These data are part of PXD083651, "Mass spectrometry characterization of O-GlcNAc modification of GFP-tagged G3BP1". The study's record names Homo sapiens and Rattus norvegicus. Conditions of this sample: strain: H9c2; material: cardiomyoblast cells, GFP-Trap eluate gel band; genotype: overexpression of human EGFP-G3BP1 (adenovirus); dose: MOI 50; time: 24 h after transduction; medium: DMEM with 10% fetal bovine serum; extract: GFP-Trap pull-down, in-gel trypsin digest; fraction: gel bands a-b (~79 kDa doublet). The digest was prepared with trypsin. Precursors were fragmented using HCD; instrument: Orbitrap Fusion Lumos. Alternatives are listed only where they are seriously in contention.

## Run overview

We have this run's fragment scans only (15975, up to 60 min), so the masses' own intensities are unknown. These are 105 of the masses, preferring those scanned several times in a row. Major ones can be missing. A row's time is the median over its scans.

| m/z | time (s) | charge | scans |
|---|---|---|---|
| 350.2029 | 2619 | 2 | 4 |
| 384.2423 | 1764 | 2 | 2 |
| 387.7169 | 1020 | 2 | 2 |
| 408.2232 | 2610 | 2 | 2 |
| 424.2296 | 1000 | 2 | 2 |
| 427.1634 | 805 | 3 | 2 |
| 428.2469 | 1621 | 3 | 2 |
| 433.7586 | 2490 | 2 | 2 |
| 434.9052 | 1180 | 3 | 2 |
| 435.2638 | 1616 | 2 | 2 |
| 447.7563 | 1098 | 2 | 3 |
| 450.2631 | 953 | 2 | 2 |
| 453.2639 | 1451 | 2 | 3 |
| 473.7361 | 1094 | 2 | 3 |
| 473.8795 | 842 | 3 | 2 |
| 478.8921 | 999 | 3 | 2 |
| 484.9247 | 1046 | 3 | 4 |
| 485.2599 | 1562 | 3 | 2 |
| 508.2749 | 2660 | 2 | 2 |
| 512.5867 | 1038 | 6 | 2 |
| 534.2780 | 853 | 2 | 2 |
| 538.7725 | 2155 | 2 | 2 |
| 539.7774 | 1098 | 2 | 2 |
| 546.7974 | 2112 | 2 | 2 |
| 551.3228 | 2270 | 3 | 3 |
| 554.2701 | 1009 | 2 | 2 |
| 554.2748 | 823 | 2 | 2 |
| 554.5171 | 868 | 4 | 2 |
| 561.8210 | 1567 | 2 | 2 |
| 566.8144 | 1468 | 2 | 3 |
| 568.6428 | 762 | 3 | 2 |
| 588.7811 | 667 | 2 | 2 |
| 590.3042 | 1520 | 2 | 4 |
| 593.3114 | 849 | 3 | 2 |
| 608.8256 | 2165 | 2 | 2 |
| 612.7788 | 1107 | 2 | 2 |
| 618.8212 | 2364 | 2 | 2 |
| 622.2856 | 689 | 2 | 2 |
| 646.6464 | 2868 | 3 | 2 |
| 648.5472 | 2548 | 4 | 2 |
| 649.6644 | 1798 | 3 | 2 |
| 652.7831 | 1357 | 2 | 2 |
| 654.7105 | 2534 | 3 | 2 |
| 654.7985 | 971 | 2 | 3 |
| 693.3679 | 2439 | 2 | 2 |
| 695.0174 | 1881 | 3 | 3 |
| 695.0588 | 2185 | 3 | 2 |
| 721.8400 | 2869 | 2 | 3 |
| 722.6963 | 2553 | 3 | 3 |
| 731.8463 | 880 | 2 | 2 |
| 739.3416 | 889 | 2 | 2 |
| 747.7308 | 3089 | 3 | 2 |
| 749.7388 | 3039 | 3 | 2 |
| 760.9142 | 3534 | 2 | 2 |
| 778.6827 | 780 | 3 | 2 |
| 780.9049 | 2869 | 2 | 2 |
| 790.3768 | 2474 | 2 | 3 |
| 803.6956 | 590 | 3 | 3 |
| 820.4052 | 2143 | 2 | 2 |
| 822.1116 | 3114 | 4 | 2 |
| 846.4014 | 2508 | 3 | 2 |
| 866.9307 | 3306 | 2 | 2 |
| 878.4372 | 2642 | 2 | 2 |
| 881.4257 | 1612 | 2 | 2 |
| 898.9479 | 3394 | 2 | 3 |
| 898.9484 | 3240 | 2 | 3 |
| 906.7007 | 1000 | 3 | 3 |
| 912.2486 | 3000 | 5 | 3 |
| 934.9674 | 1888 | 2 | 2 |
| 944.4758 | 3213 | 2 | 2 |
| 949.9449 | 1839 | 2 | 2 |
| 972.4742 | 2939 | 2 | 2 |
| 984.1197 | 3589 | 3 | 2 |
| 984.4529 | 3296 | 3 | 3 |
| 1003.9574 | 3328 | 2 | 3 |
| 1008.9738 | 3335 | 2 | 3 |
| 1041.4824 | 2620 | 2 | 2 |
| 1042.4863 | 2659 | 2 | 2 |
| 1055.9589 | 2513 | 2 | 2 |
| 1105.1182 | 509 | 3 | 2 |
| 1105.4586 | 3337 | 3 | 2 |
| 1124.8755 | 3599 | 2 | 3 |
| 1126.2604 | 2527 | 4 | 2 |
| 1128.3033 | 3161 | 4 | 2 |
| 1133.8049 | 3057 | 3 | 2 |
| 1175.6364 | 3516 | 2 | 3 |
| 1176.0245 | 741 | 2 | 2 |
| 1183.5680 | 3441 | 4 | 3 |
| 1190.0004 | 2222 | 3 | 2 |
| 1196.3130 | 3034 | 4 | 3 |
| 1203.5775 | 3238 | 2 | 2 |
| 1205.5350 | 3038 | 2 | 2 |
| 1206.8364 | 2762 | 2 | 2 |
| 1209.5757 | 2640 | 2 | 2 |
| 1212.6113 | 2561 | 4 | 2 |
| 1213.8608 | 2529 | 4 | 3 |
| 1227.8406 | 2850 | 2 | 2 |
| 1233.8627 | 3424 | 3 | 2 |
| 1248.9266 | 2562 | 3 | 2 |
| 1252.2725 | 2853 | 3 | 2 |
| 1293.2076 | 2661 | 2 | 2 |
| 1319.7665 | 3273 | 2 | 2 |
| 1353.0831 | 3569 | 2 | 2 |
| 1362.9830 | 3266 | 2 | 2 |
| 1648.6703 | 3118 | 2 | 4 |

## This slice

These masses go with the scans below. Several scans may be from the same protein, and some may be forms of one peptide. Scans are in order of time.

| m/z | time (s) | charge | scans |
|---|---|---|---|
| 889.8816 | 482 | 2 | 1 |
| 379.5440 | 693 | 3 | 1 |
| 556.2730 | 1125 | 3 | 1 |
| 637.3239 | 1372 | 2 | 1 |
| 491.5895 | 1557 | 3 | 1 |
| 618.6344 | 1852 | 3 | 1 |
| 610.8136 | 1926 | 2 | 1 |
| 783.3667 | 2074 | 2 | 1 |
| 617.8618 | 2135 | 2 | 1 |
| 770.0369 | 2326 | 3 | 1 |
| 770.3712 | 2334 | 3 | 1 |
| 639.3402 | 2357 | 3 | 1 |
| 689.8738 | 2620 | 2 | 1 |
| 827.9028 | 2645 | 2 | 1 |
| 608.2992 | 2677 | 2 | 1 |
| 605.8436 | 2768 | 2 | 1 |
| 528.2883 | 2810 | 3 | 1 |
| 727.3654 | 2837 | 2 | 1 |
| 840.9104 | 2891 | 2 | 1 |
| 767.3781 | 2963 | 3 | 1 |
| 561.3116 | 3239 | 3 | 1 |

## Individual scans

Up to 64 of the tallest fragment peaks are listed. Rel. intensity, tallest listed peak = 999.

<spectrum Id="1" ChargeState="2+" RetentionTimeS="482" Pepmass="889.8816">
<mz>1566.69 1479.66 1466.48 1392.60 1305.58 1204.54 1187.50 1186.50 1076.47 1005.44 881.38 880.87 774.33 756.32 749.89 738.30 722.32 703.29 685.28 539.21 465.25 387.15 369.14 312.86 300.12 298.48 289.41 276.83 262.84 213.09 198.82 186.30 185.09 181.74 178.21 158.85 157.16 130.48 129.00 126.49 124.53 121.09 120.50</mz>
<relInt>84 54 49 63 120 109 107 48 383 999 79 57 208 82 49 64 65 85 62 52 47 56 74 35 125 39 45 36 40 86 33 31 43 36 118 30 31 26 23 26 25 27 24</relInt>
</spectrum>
Labelled peaks: 722.32 = y6; 1005.44 = y9 +PGE; 1076.47 = y10 +A; 1204.54 = y11 +Q; 1305.58 = y12 +T; 1392.60 = y13 +S; 1479.66 = y14 +S; 1566.69 = y15 +S; 213.09 = b2 +PD; 300.12 = b3 +S; 387.15 = b4 +S; 703.29 = b7 +STQ; 774.33 = b8 +A; 1187.50 = y11-17; 369.14 = b4-18; 685.28 = b7-18; 756.32 = b8-18; 185.09 = a2; 880.87 = precursor-18^2+; 881.38 = precursor-17^2+
Assignment: PDSSSTQAPGEESETEK (confident, 99%)
Protein: Nucleolar RNA helicase 2 (Ddx21, Q3B8Q1, Rattus norvegicus)

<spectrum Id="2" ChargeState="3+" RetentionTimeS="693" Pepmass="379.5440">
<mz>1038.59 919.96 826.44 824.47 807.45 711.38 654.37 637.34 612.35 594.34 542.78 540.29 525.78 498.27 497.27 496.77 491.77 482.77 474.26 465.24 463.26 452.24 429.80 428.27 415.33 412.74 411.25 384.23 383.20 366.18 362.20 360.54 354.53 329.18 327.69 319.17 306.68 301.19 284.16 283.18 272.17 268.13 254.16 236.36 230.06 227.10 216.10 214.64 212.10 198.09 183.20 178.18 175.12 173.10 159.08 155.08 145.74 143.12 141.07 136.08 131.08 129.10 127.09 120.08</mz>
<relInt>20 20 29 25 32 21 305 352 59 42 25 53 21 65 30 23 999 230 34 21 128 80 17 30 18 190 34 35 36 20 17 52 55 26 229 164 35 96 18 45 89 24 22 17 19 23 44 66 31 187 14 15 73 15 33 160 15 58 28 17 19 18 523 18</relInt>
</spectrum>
Labelled peaks: 175.12 = y1 +R; 272.17 = y2 +P; 428.27 = y3 +R; 214.64 = y3^2+; 654.37 = y5 +PE; 327.69 = y5^2+; 384.23 = y6^2+ +L; 824.47 = y7 +G; 412.74 = y7^2+; 463.26 = y8^2+ +T; 491.77 = y9^2+ +G; 360.54 = y10^3+ +P; 155.08 = b2 +GP; 212.10 = b3 +G; 254.16 = y2-18; 411.25 = y3-17; 637.34 = y5-17; 319.17 = y5-17^2+; 807.45 = y7-17; 482.77 = y9-18^2+; 465.24 = b6-18; 127.09 = a2; 131.08 = internal GT-28; 141.07 = internal GT-18; 159.08 = internal GT; 198.09 = internal GTG-18; 216.10 = internal GTG; 227.10 = internal PE; 329.18 = internal GTGL; 383.20 = internal PER
Assignment: GPGTGLPERPR (confident, 99%)
Protein: Junctophilin-2 (Jph2, Q2PS20, Rattus norvegicus)

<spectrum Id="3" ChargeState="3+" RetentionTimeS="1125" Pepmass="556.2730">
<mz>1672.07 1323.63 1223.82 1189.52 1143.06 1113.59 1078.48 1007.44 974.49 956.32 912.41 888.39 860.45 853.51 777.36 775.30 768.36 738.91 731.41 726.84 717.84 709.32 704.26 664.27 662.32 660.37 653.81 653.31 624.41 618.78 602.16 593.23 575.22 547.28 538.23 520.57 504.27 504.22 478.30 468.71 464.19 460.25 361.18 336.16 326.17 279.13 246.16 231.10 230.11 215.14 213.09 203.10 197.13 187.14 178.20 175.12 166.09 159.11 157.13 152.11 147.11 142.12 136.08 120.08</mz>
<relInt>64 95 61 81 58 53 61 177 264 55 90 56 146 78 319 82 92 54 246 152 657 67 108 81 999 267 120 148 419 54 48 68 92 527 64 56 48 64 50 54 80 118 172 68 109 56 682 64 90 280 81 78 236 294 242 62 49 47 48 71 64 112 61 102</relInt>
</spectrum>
Labelled peaks: 175.12 = y1 +R; 246.16 = y2 +A; 361.18 = y3 +D; 460.25 = y4 +V; 547.28 = y5 +S; 660.37 = y6 +L; 731.41 = y7 +A; 860.45 = y8 +E; 974.49 = y9 +N; 1323.63 = y12 +PDH; 662.32 = y12^2+; 726.84 = y13^2+ +E; 777.36 = y14^2+ +T; 215.14 = b2 +LT; 468.71 = b8^2+; 1007.44 = b9 +A; 504.22 = b9^2+; 653.31 = y12-18^2+; 717.84 = y13-18^2+; 768.36 = y14-18^2+; 197.13 = b2-18; 326.17 = b3-18; 187.14 = a2; 203.10 = internal TE-28; 213.09 = internal PD; 231.10 = internal TE; 464.19 = internal PDHN; 593.23 = internal PDHNE; 664.27 = internal PDHNEA
Assignment: LTEPDHNEALSVDAR (confident, 99%)
Protein: DNA topoisomerase (Top3b, D4A9Z2, Rattus norvegicus)

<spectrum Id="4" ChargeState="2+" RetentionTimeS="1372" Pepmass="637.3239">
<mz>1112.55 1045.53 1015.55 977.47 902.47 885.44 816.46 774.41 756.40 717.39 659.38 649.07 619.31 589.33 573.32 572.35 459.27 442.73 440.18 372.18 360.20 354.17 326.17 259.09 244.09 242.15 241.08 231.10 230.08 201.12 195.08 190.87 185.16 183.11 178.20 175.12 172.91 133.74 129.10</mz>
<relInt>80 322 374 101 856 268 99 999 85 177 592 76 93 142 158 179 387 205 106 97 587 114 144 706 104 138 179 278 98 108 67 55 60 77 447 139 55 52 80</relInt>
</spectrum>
Labelled peaks: 175.12 = y1 +R; 360.20 = y3 +GQ; 459.27 = y4 +V; 572.35 = y5 +L; 659.38 = y6 +S; 774.41 = y7 +D; 902.47 = y8 +Q; 1015.55 = y9 +I; 259.09 = b2 +EE; 372.18 = b3 +I; 756.40 = y7-18; 885.44 = y8-17; 442.73 = y8-18^2+; 241.08 = b2-18; 354.17 = b3-18; 231.10 = a2; 183.11 = internal SL-18; 201.12 = internal SL; 242.15 = internal IQ; 244.09 = internal QD
Assignment: EEIQDSLVGQR (confident, 99%)
Protein: Serine/threonine-protein kinase MARK2 (MARK2, Q7KZI7, Homo sapiens)

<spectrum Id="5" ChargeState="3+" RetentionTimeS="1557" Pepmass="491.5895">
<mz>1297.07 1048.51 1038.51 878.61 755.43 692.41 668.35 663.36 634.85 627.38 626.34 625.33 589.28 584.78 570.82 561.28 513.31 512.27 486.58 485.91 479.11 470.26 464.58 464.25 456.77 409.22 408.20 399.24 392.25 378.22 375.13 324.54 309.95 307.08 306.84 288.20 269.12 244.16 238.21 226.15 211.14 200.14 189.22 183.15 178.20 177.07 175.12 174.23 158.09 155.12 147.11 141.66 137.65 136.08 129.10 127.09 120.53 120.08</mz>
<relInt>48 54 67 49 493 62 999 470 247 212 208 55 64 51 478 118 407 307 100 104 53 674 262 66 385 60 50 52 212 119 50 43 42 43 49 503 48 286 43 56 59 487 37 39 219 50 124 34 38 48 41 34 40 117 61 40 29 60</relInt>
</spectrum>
Labelled peaks: 175.12 = y1 +R; 288.20 = y2 +L; 627.38 = y5 +PLE; 392.25 = y6^2+ +R; 456.77 = y7^2+ +E; 513.31 = y8^2+ +L; 570.82 = y9^2+ +D; 634.85 = y10^2+ +Q; 663.36 = y11^2+ +G; 158.09 = y1-17; 399.24 = y3-18; 626.34 = y10-17^2+; 269.12 = b3-64; 1038.51 = b9-18; 177.07 = a2; 470.26 = precursor-64^3+; 485.91 = precursor-17^3+
Assignment: M[Oxidation]GQDLERPLELR (confident, 99%)
Protein: Desmoglein-1 (DSG1, Q02413, Homo sapiens), a common contaminant

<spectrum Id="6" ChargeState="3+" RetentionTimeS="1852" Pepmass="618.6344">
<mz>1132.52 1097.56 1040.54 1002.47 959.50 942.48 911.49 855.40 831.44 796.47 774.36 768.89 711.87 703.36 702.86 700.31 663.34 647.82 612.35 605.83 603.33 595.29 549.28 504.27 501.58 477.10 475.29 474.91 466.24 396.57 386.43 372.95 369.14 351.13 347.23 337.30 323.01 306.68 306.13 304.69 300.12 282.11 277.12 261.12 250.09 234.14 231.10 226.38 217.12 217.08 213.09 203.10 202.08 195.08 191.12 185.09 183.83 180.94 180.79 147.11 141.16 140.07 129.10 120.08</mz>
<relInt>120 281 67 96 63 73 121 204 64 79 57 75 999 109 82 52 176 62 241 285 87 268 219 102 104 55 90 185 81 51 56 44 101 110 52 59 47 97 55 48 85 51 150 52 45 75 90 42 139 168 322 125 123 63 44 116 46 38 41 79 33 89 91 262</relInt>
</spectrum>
Labelled peaks: 147.11 = y1 +K; 234.14 = y2 +S; 347.23 = y3 +L; 475.29 = y4 +Q; 612.35 = y5 +H; 306.68 = y5^2+; 796.47 = y7 +AI; 911.49 = y8 +D; 1040.54 = y9 +E; 1097.56 = y10 +G; 549.28 = y10^2+; 605.83 = y11^2+ +L; 663.34 = y12^2+ +D; 711.87 = y13^2+ +P; 768.89 = y14^2+ +N; 231.10 = b2 +ET; 129.10 = y1-18; 217.12 = y2-17; 702.86 = y13-18^2+; 213.09 = b2-18; 300.12 = b3-18; 203.10 = a2; 202.08 = internal SN; 466.24 = internal HQLS; 703.36 = y13-18^2+ M+1
Assignment: ETSNPDLGEDAIHQLSK (confident, 99%)
Protein: WD repeat-containing protein 75 (Wdr75, A6INT4, Rattus norvegicus)

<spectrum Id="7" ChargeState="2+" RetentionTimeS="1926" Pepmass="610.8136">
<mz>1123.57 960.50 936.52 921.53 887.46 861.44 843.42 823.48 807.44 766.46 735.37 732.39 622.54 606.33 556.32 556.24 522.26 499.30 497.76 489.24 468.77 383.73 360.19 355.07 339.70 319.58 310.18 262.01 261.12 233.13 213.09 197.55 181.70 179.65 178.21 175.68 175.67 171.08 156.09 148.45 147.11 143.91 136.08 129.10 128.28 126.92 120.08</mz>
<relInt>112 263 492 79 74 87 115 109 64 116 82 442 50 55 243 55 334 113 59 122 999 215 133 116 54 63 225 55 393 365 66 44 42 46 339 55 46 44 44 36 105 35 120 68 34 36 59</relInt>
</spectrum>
Labelled peaks: 147.11 = y1 +K; 310.18 = y2 +Y; 522.26 = y4 +PD; 732.39 = y6 +PL; 861.44 = y7 +E; 960.50 = y8 +V; 1123.57 = y9 +Y; 261.12 = b2 +PY; 360.19 = b3 +V; 489.24 = b4 +E; 129.10 = y1-18; 843.42 = y7-18; 233.13 = a2; 213.09 = internal PD; 136.08 = imm(Y)
Assignment: PYVEPLPDYK (confident, 99%)
Protein: Serine/threonine-protein kinase MARK2 (MARK2, Q7KZI7, Homo sapiens)

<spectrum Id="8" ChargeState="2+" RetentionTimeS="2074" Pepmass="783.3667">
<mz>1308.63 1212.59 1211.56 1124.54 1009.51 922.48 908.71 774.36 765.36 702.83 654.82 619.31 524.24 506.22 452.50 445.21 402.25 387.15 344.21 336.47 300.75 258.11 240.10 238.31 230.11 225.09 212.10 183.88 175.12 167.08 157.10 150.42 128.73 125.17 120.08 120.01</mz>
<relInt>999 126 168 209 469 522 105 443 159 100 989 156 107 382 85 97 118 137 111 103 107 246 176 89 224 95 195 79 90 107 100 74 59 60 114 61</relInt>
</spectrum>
Labelled peaks: 175.12 = y1 +R; 402.25 = y3 +IN; 922.48 = y7; 1009.51 = y8 +S; 1124.54 = y9 +D; 1308.63 = y11 +PS; 654.82 = y11^2+; 258.11 = b2 +QE; 240.10 = b2-18; 230.11 = a2; 774.36 = precursor-18^2+; 387.15 = internal PSDS; 120.08 = imm(F)
Assignment: QEPSDSPM[Dioxidation]FIINR (probable, 85%)
Protein: Desmoglein-1 (DSG1, Q02413, Homo sapiens), a common contaminant

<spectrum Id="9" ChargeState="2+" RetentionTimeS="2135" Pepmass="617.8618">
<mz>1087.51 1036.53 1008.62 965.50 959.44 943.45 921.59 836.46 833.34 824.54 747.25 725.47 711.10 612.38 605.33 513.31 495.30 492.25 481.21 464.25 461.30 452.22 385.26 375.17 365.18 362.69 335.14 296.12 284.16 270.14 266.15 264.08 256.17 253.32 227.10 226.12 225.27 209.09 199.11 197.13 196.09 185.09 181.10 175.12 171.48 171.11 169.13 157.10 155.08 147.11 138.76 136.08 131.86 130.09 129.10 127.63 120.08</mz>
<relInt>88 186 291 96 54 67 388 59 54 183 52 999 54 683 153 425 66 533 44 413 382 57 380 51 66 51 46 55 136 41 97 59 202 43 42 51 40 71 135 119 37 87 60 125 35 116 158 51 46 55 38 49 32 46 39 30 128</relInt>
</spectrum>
Labelled peaks: 175.12 = y1 +R; 385.26 = y3 +PL; 513.31 = y4 +Q; 612.38 = y5 +V; 725.47 = y6 +L; 824.54 = y7 +V; 921.59 = y8 +P; 461.30 = y8^2+; 1008.62 = y9 +S; 227.10 = b2 +EP; 495.30 = y4-18; 209.09 = b2-18; 296.12 = b3-18; 492.25 = b5-18; 605.33 = b6-18; 199.11 = a2; 157.10 = internal PS-28; 169.13 = internal PV-28; 185.09 = internal PS; 197.13 = internal PV; 226.12 = internal QP; 266.15 = internal SPV-18; 284.16 = internal SPV
Assignment: EPSPVLVQPLR (confident, 99%)
Protein: La ribonucleoprotein 4 (Larp4, A0A8I6ABX4, Rattus norvegicus)

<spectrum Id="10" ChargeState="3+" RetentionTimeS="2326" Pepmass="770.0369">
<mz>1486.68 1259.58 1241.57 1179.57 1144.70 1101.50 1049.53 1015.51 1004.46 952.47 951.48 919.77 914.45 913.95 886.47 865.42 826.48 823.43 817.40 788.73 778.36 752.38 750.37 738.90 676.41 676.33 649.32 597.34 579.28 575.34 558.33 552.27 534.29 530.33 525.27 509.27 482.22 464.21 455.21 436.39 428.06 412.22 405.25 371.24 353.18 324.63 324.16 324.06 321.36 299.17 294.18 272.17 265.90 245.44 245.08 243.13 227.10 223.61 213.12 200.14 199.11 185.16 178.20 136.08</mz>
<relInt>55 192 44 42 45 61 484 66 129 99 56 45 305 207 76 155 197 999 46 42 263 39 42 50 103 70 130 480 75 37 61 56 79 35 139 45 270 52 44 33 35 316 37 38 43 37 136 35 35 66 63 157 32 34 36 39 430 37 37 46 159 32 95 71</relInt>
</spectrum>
Labelled peaks: 272.17 = y2 +PR; 371.24 = y3 +V; 597.34 = y5 +PE; 299.17 = y5^2+; 823.43 = y7 +PE; 412.22 = y7^2+; 952.47 = y8 +E; 1049.53 = y9 +P; 525.27 = y9^2+; 865.42 = y15^2+; 913.95 = y16^2+ +P; 353.18 = b4; 482.22 = b5 +E; 579.28 = b6 +P; 676.33 = b7 +P; 886.47 = b9 +PL; 1015.51 = b10 +E; 1259.58 = b12 +DE; 464.21 = b5-18; 1241.57 = b12-18; 199.11 = internal PE-28; 227.10 = internal PE; 243.13 = internal LE; 245.08 = internal ED; 324.16 = internal PPE; 405.25 = internal PPPL; 455.21 = internal PLED; 534.29 = internal PPPLE; 552.27 = internal PPLED; 649.32 = internal PPPLED; 914.45 = y16^2+ M+1
Assignment: TGPPEPPPLEDEPEPEPEVPR (confident, 99%)
Protein: Junctophilin-2 (Jph2, Q2PS20, Rattus norvegicus)

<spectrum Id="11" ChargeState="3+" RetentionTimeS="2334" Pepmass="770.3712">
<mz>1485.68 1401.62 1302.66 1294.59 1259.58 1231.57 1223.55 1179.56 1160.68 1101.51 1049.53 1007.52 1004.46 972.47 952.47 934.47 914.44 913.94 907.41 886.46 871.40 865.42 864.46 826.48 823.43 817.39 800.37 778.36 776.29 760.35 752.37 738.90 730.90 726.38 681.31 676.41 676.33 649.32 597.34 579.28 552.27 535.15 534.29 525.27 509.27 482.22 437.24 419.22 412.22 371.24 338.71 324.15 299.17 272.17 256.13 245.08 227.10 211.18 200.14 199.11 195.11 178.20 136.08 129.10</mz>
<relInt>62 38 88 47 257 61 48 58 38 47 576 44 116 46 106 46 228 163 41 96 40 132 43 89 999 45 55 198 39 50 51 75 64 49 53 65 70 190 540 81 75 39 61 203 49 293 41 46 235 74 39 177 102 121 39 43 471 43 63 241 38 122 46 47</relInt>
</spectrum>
Labelled peaks: 272.17 = y2 +PR; 371.24 = y3 +V; 597.34 = y5 +PE; 299.17 = y5^2+; 726.38 = y6 +E; 823.43 = y7 +P; 412.22 = y7^2+; 952.47 = y8 +E; 1049.53 = y9 +P; 525.27 = y9^2+; 865.42 = y15^2+; 913.94 = y16^2+ +P; 256.13 = b3 +TGP; 482.22 = b5 +PE; 579.28 = b6 +P; 676.33 = b7 +P; 886.46 = b9 +PL; 1259.58 = b12 +EDE; 1485.68 = b14 +PE; 934.47 = y8-18; 195.11 = internal PP; 199.11 = internal PE-28; 227.10 = internal PE; 245.08 = internal ED; 324.15 = internal PPE; 437.24 = internal PPLE; 534.29 = internal PPPLE; 552.27 = internal PPLED; 649.32 = internal PPPLED; 681.31 = internal PPLEDE; 914.44 = y16^2+ M+1
Assignment: TGPPEPPPLEDEPEPEPEVPR at M+1 (confident, 99%)
Protein: Junctophilin-2 (Jph2, Q2PS20, Rattus norvegicus)

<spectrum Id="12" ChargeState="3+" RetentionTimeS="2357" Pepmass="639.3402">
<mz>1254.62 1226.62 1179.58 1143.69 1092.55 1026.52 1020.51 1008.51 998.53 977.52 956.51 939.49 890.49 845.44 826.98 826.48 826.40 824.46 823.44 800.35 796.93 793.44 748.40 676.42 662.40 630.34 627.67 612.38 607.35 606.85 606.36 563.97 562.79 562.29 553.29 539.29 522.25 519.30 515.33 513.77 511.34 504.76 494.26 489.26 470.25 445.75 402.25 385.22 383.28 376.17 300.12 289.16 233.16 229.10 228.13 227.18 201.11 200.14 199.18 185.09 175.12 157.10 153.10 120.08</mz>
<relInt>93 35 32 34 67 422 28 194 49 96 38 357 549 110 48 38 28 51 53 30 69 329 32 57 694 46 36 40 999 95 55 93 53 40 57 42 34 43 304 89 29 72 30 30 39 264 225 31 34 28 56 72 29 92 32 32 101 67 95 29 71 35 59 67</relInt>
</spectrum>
Labelled peaks: 175.12 = y1 +R; 289.16 = y2 +N; 402.25 = y3 +I; 515.33 = y4 +I; 662.40 = y5 +F; 793.44 = y6 +M; 890.49 = y7 +P; 445.75 = y7^2+; 977.52 = y8 +S; 489.26 = y8^2+; 1092.55 = y9 +D; 1179.58 = y10 +S; 227.18 = b2 +II; 383.28 = b3 +R; 511.34 = b4 +Q; 824.46 = b7 +EPS; 939.49 = b8 +D; 470.25 = b8^2+; 1026.52 = b9 +S; 513.77 = b9^2+; 562.29 = b10^2+ +P; 1254.62 = b11 +M; 385.22 = y3-17; 1008.51 = b9-18; 504.76 = b9-18^2+; 553.29 = b10-18^2+; 199.18 = a2; 998.53 = a9; 1226.62 = a11; 157.10 = internal PS-28; 185.09 = internal PS; 200.14 = internal IN-28; 201.11 = internal PM-28; 228.13 = internal IN; 229.10 = internal PM; 300.12 = internal PSD; 376.17 = internal PMF; 120.08 = imm(F); 562.79 = b10^2+ M+1
Assignment: IIRQEPSDSPMFIINR (confident, 99%)
Protein: Desmoglein-1 (DSG1, Q02413, Homo sapiens), a common contaminant

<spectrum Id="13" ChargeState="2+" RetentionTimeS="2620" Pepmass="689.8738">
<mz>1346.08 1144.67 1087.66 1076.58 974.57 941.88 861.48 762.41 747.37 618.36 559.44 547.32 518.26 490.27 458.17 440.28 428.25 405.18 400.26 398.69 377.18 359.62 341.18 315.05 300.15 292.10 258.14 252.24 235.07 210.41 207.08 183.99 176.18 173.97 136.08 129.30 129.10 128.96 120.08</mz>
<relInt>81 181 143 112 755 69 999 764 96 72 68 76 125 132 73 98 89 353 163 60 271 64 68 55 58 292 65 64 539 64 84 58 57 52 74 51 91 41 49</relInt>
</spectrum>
Labelled peaks: 400.26 = y4; 547.32 = y5 +F; 618.36 = y6 +A; 762.41 = y8 +GS; 861.48 = y9 +V; 974.57 = y10 +I; 1087.66 = y11 +L; 1144.67 = y12 +G; 235.07 = b2 +M[Oxidation]S; 292.10 = b3 +G; 405.18 = b4 +L; 518.26 = b5 +I; 129.10 = y1-18; 341.18 = b4-64; 207.08 = a2; 377.18 = a4; 490.27 = a5; 258.14 = internal SGL; 120.08 = imm(F)
Assignment: M[Oxidation]SGLIVGSAFGPVK (confident, 99%)
Protein: General transcription factor IIIC subunit 4 (Gtf3c4, A0A8I6AGY8, Rattus norvegicus)

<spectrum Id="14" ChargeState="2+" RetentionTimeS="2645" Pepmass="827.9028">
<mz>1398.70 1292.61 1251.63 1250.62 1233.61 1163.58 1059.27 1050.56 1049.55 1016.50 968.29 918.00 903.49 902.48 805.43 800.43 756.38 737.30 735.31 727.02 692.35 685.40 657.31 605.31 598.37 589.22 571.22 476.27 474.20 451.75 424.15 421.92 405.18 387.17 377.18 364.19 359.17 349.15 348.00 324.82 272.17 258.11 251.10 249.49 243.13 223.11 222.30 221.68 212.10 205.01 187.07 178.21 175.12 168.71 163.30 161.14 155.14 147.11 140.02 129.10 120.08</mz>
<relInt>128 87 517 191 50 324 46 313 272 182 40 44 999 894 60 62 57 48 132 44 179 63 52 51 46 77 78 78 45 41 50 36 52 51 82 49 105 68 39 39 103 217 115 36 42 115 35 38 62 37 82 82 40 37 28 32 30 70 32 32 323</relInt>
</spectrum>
Labelled peaks: 147.11 = y1 +K; 476.27 = y4 +ETV; 605.31 = y5 +E; 692.35 = y6 +S; 805.43 = y7 +I; 902.48 = y8 +P; 451.75 = y8^2+; 1049.55 = y9 +F; 1250.62 = y11 +SN; 187.07 = b2 +EG; 258.11 = b3 +A; 405.18 = b4 +F; 129.10 = y1-18; 387.17 = b4-18; 474.20 = b5-18; 589.22 = b6-17; 735.31 = b7-18; 377.18 = a4; 349.15 = internal FSN; 359.17 = internal NFP; 657.31 = internal PISEET; 120.08 = imm(F); 903.49 = y8 M+1; 1050.56 = y9 M+1
Assignment: EGAFSNFPISEETVK (confident, 99%)
Protein: Nucleolar RNA helicase 2 (Ddx21, Q3B8Q1, Rattus norvegicus)

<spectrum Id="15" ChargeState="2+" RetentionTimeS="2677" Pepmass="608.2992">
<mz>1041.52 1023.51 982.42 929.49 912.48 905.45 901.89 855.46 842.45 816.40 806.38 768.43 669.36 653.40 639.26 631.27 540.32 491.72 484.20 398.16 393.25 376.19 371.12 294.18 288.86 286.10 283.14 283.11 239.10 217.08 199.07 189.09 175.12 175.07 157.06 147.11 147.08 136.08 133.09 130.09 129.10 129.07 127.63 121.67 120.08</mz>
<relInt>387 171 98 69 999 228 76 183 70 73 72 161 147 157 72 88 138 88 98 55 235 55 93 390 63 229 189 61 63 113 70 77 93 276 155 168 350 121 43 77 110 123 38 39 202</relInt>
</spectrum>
Labelled peaks: 147.11 = y1 +K; 294.18 = y2 +F; 393.25 = y3 +V; 540.32 = y4 +F; 653.40 = y5 +L; 768.43 = y6 +D; 855.46 = y7 +S; 912.48 = y8 +G; 1041.52 = y9 +E; 175.07 = b2 +SS; 129.10 = y1-18; 130.09 = y1-17; 1023.51 = y9-18; 157.06 = b2-18; 286.10 = b3-18; 147.08 = a2; 189.09 = internal SE-28; 199.07 = internal SE-18; 217.08 = internal SE; 376.19 = internal DLF; 120.08 = imm(F)
Assignment: SSEGSDLFVFK (confident, 99%)
Protein: WD repeat-containing protein 75 (Wdr75, A6INT4, Rattus norvegicus)

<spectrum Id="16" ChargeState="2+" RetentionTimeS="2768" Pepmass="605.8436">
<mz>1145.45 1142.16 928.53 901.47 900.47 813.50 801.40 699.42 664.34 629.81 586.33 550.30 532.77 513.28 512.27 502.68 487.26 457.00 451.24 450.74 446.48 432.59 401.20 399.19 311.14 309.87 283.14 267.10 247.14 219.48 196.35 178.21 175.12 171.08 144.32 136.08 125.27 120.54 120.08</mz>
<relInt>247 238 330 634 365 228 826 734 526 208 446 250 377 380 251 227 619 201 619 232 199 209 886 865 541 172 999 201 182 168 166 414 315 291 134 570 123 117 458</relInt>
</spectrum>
Labelled peaks: 175.12 = y1 +R; 487.26 = y5; 586.33 = y6 +V; 699.42 = y7 +L; 171.08 = b2 +[Delta:H(2)C(2)]-SG; 399.19 = b4 +ID; 512.27 = b5 +I
Assignment: [Delta:H(2)C(2)]-SGIDILVGTPGR (likely, 80%)
Protein: Nucleolar RNA helicase 2 (Ddx21, Q3B8Q1, Rattus norvegicus), if the peptide is right

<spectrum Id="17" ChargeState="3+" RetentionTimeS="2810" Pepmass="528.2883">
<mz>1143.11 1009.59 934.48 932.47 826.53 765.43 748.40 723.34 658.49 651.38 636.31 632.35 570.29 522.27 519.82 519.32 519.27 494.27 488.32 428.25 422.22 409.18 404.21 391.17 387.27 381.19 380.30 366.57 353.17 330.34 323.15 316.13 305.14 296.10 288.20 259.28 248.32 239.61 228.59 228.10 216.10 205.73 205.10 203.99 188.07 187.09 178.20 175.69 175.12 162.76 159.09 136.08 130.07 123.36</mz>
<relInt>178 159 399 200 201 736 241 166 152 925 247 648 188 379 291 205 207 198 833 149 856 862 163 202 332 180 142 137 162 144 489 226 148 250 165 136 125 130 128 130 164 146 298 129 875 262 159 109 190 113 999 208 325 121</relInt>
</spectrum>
Labelled peaks: 175.12 = y1 +R; 288.20 = y2 +L; 387.27 = y3 +V; 488.32 = y4 +T; 651.38 = y5 +Y; 765.43 = y6 +N; 323.15 = b3 +NAH; 422.22 = b4 +V; 519.27 = b5 +P; 632.35 = b6 +L; 932.47 = b8 +WN; 748.40 = y6-17; 934.48 = y7-17; 305.14 = b3-18; 404.21 = b4-18; 136.08 = imm(Y); 159.09 = imm(W)
Assignment: NAHVPLWNYTVLR (confident, 99%)
Protein: Vitamin K-dependent gamma-carboxylase (Ggcx, O88496, Rattus norvegicus)

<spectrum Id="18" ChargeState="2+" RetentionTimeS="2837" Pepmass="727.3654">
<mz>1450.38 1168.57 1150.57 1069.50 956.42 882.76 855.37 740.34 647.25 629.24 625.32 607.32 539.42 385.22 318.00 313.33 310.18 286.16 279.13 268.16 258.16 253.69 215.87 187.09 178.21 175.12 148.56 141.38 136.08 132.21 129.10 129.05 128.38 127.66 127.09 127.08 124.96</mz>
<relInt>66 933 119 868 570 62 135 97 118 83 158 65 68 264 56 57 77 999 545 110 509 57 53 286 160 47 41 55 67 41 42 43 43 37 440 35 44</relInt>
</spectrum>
Labelled peaks: 310.18 = y2 +YK; 625.32 = y5 +SDI; 740.34 = y6 +D; 855.37 = y7 +D; 956.42 = y8 +T; 1069.50 = y9 +L; 1168.57 = y10 +V; 286.16 = b2 +VW; 385.22 = b3 +V; 129.10 = y1-18; 1150.57 = y10-18; 258.16 = a2; 136.08 = imm(Y)
Assignment: VWVLTDDSDIYK (confident, 99%)
Protein: WD repeat-containing protein 75 (Wdr75, A6INT4, Rattus norvegicus)

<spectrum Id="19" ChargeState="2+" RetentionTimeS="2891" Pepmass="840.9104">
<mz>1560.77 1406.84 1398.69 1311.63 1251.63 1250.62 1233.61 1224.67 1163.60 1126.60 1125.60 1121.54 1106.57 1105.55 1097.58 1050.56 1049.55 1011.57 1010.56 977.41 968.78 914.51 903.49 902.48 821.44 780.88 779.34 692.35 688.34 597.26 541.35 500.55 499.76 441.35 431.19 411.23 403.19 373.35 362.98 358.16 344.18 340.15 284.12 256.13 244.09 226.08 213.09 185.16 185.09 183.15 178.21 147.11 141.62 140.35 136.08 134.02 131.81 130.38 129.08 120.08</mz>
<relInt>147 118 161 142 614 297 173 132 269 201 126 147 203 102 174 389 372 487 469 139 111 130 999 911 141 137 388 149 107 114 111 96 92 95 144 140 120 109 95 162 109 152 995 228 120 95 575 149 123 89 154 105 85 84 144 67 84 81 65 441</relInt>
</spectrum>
Relative to scan 14, the neutral mass is about 26.02 Da heavier. The peaks in common include that scan's y1, y6, y8, y9 and y11. Moved by the same mass: scan 14's b2 to 213.09, b3 to 284.12, b4 to 431.19.
Labelled peaks: 147.11 = y1 +K; 692.35 = y6; 902.48 = y8 +PI; 1049.55 = y9 +F; 1163.60 = y10 +N; 1250.62 = y11 +S; 213.09 = b2 +[Delta:H(2)C(2)]-EG; 284.12 = b3 +A; 431.19 = b4 +F; 779.34 = b7 +SNF; 1233.61 = y11-17; 185.09 = a2; 256.13 = a3; 403.19 = a4; 120.08 = imm(F); 903.49 = y8 M+1; 1050.56 = y9 M+1
Assignment: [Delta:H(2)C(2)]-EGAFSNFPISEETVK (probable, 90%)
Protein: Nucleolar RNA helicase 2 (Ddx21, Q3B8Q1, Rattus norvegicus)

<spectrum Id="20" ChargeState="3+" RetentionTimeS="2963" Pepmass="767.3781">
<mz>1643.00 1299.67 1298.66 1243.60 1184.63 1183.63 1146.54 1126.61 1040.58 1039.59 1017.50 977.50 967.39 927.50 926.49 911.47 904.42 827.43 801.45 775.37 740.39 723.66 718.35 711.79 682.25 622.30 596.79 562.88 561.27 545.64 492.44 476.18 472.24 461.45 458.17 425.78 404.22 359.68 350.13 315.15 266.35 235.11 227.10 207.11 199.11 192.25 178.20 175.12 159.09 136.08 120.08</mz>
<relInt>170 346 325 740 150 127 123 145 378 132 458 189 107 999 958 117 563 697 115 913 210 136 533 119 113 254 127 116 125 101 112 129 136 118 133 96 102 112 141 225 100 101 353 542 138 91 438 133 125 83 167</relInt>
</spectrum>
Labelled peaks: 175.12 = y1 +R; 718.35 = y6; 359.68 = y6^2+; 775.37 = y7 +G; 904.42 = y8 +E; 1017.50 = y9 +L; 1146.54 = y10 +E; 1243.60 = y11 +P; 622.30 = y11^2+; 315.15 = b2 +WQ; 350.13 = internal EGY; 136.08 = imm(Y); 159.09 = imm(W)
Assignment: WQLTVATEQPELEGPPEGYR (probable, 90%)
Protein: Nucleolar RNA helicase 2 (Ddx21, Q3B8Q1, Rattus norvegicus)

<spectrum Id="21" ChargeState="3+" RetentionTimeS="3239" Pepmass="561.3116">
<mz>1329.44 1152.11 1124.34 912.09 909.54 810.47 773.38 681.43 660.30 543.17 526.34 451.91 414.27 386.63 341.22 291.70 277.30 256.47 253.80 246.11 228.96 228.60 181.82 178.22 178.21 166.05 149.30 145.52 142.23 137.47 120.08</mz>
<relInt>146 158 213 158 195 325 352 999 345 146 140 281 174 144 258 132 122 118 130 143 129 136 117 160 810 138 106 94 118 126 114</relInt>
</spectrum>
Labelled peaks: 414.27 = y4; 681.43 = y7 +PLG; 341.22 = y7^2+; 810.47 = y8 +E; 909.54 = y9 +V; 660.30 = b6; 773.38 = b7 +L
Assignment: M[Oxidation]GLVDQLVEPLGPGLK (probable, 90%)
Protein: Trifunctional enzyme subunit alpha, mitochondrial (HADHA, P40939, Homo sapiens)

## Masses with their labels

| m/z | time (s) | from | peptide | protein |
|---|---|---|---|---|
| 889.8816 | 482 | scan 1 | PDSSSTQAPGEESETEK | Ddx21 |
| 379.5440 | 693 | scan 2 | GPGTGLPERPR | Jph2 |
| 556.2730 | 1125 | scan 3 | LTEPDHNEALSVDAR | Top3b |
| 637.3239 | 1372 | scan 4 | EEIQDSLVGQR | MARK2 |
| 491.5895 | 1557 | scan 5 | M[Oxidation]GQDLERPLELR | DSG1 of Homo sapiens, a contaminant |
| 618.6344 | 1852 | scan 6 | ETSNPDLGEDAIHQLSK | Wdr75 |
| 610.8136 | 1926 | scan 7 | PYVEPLPDYK | MARK2 |
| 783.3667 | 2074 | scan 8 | QEPSDSPM[Dioxidation]FIINR | DSG1 of Homo sapiens, a contaminant |
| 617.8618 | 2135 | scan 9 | EPSPVLVQPLR | Larp4 |
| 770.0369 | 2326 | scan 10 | TGPPEPPPLEDEPEPEPEVPR | Jph2 |
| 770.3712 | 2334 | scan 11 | TGPPEPPPLEDEPEPEPEVPR at M+1 | Jph2 |
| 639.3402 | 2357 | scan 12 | IIRQEPSDSPMFIINR | DSG1 of Homo sapiens, a contaminant |
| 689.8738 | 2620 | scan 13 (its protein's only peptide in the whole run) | M[Oxidation]SGLIVGSAFGPVK | Gtf3c4 (rests on one peptide) |
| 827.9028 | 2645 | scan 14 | EGAFSNFPISEETVK | Ddx21 |
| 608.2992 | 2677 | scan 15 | SSEGSDLFVFK | Wdr75 |
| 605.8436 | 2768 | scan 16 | [Delta:H(2)C(2)]-SGIDILVGTPGR (uncertain) | Ddx21, if the peptide is right |
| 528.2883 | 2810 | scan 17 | NAHVPLWNYTVLR | Ggcx |
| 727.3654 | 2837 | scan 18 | VWVLTDDSDIYK | Wdr75 |
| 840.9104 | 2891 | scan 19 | [Delta:H(2)C(2)]-EGAFSNFPISEETVK | Ddx21 |
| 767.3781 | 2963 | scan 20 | WQLTVATEQPELEGPPEGYR | Ddx21 |
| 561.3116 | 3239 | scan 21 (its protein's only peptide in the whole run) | M[Oxidation]GLVDQLVEPLGPGLK | HADHA (rests on one peptide) |

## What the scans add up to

- Scans 1, 14, 19 and 20: 3 peptides of Nucleolar RNA helicase 2 (Ddx21, Q3B8Q1, Rattus norvegicus). These scans cover residues 157-173, 181-195 and 699-718 of its 782 residues. Scan 16 may belong here too.
- Scans 2, 10 and 11: 2 peptides of Junctophilin-2 (Jph2, Q2PS20, Rattus norvegicus). These scans cover residues 450-460 and 566-586 of its 692 residues.
- Scans 4 and 7: 2 peptides of Serine/threonine-protein kinase MARK2 (MARK2, Q7KZI7, Homo sapiens). These scans cover residues 315-324 and 340-350 of its 788 residues.
- Scans 5, 8 and 12: 3 peptides of Desmoglein-1 (DSG1, Q02413, Homo sapiens), a common contaminant. These scans cover residues 133-144 and 198-213 of its 1049 residues.
- Scans 6, 15 and 18: 3 peptides of WD repeat-containing protein 75 (Wdr75, A6INT4, Rattus norvegicus). These scans cover residues 471-482, 600-610 and 793-809 of its 829 residues.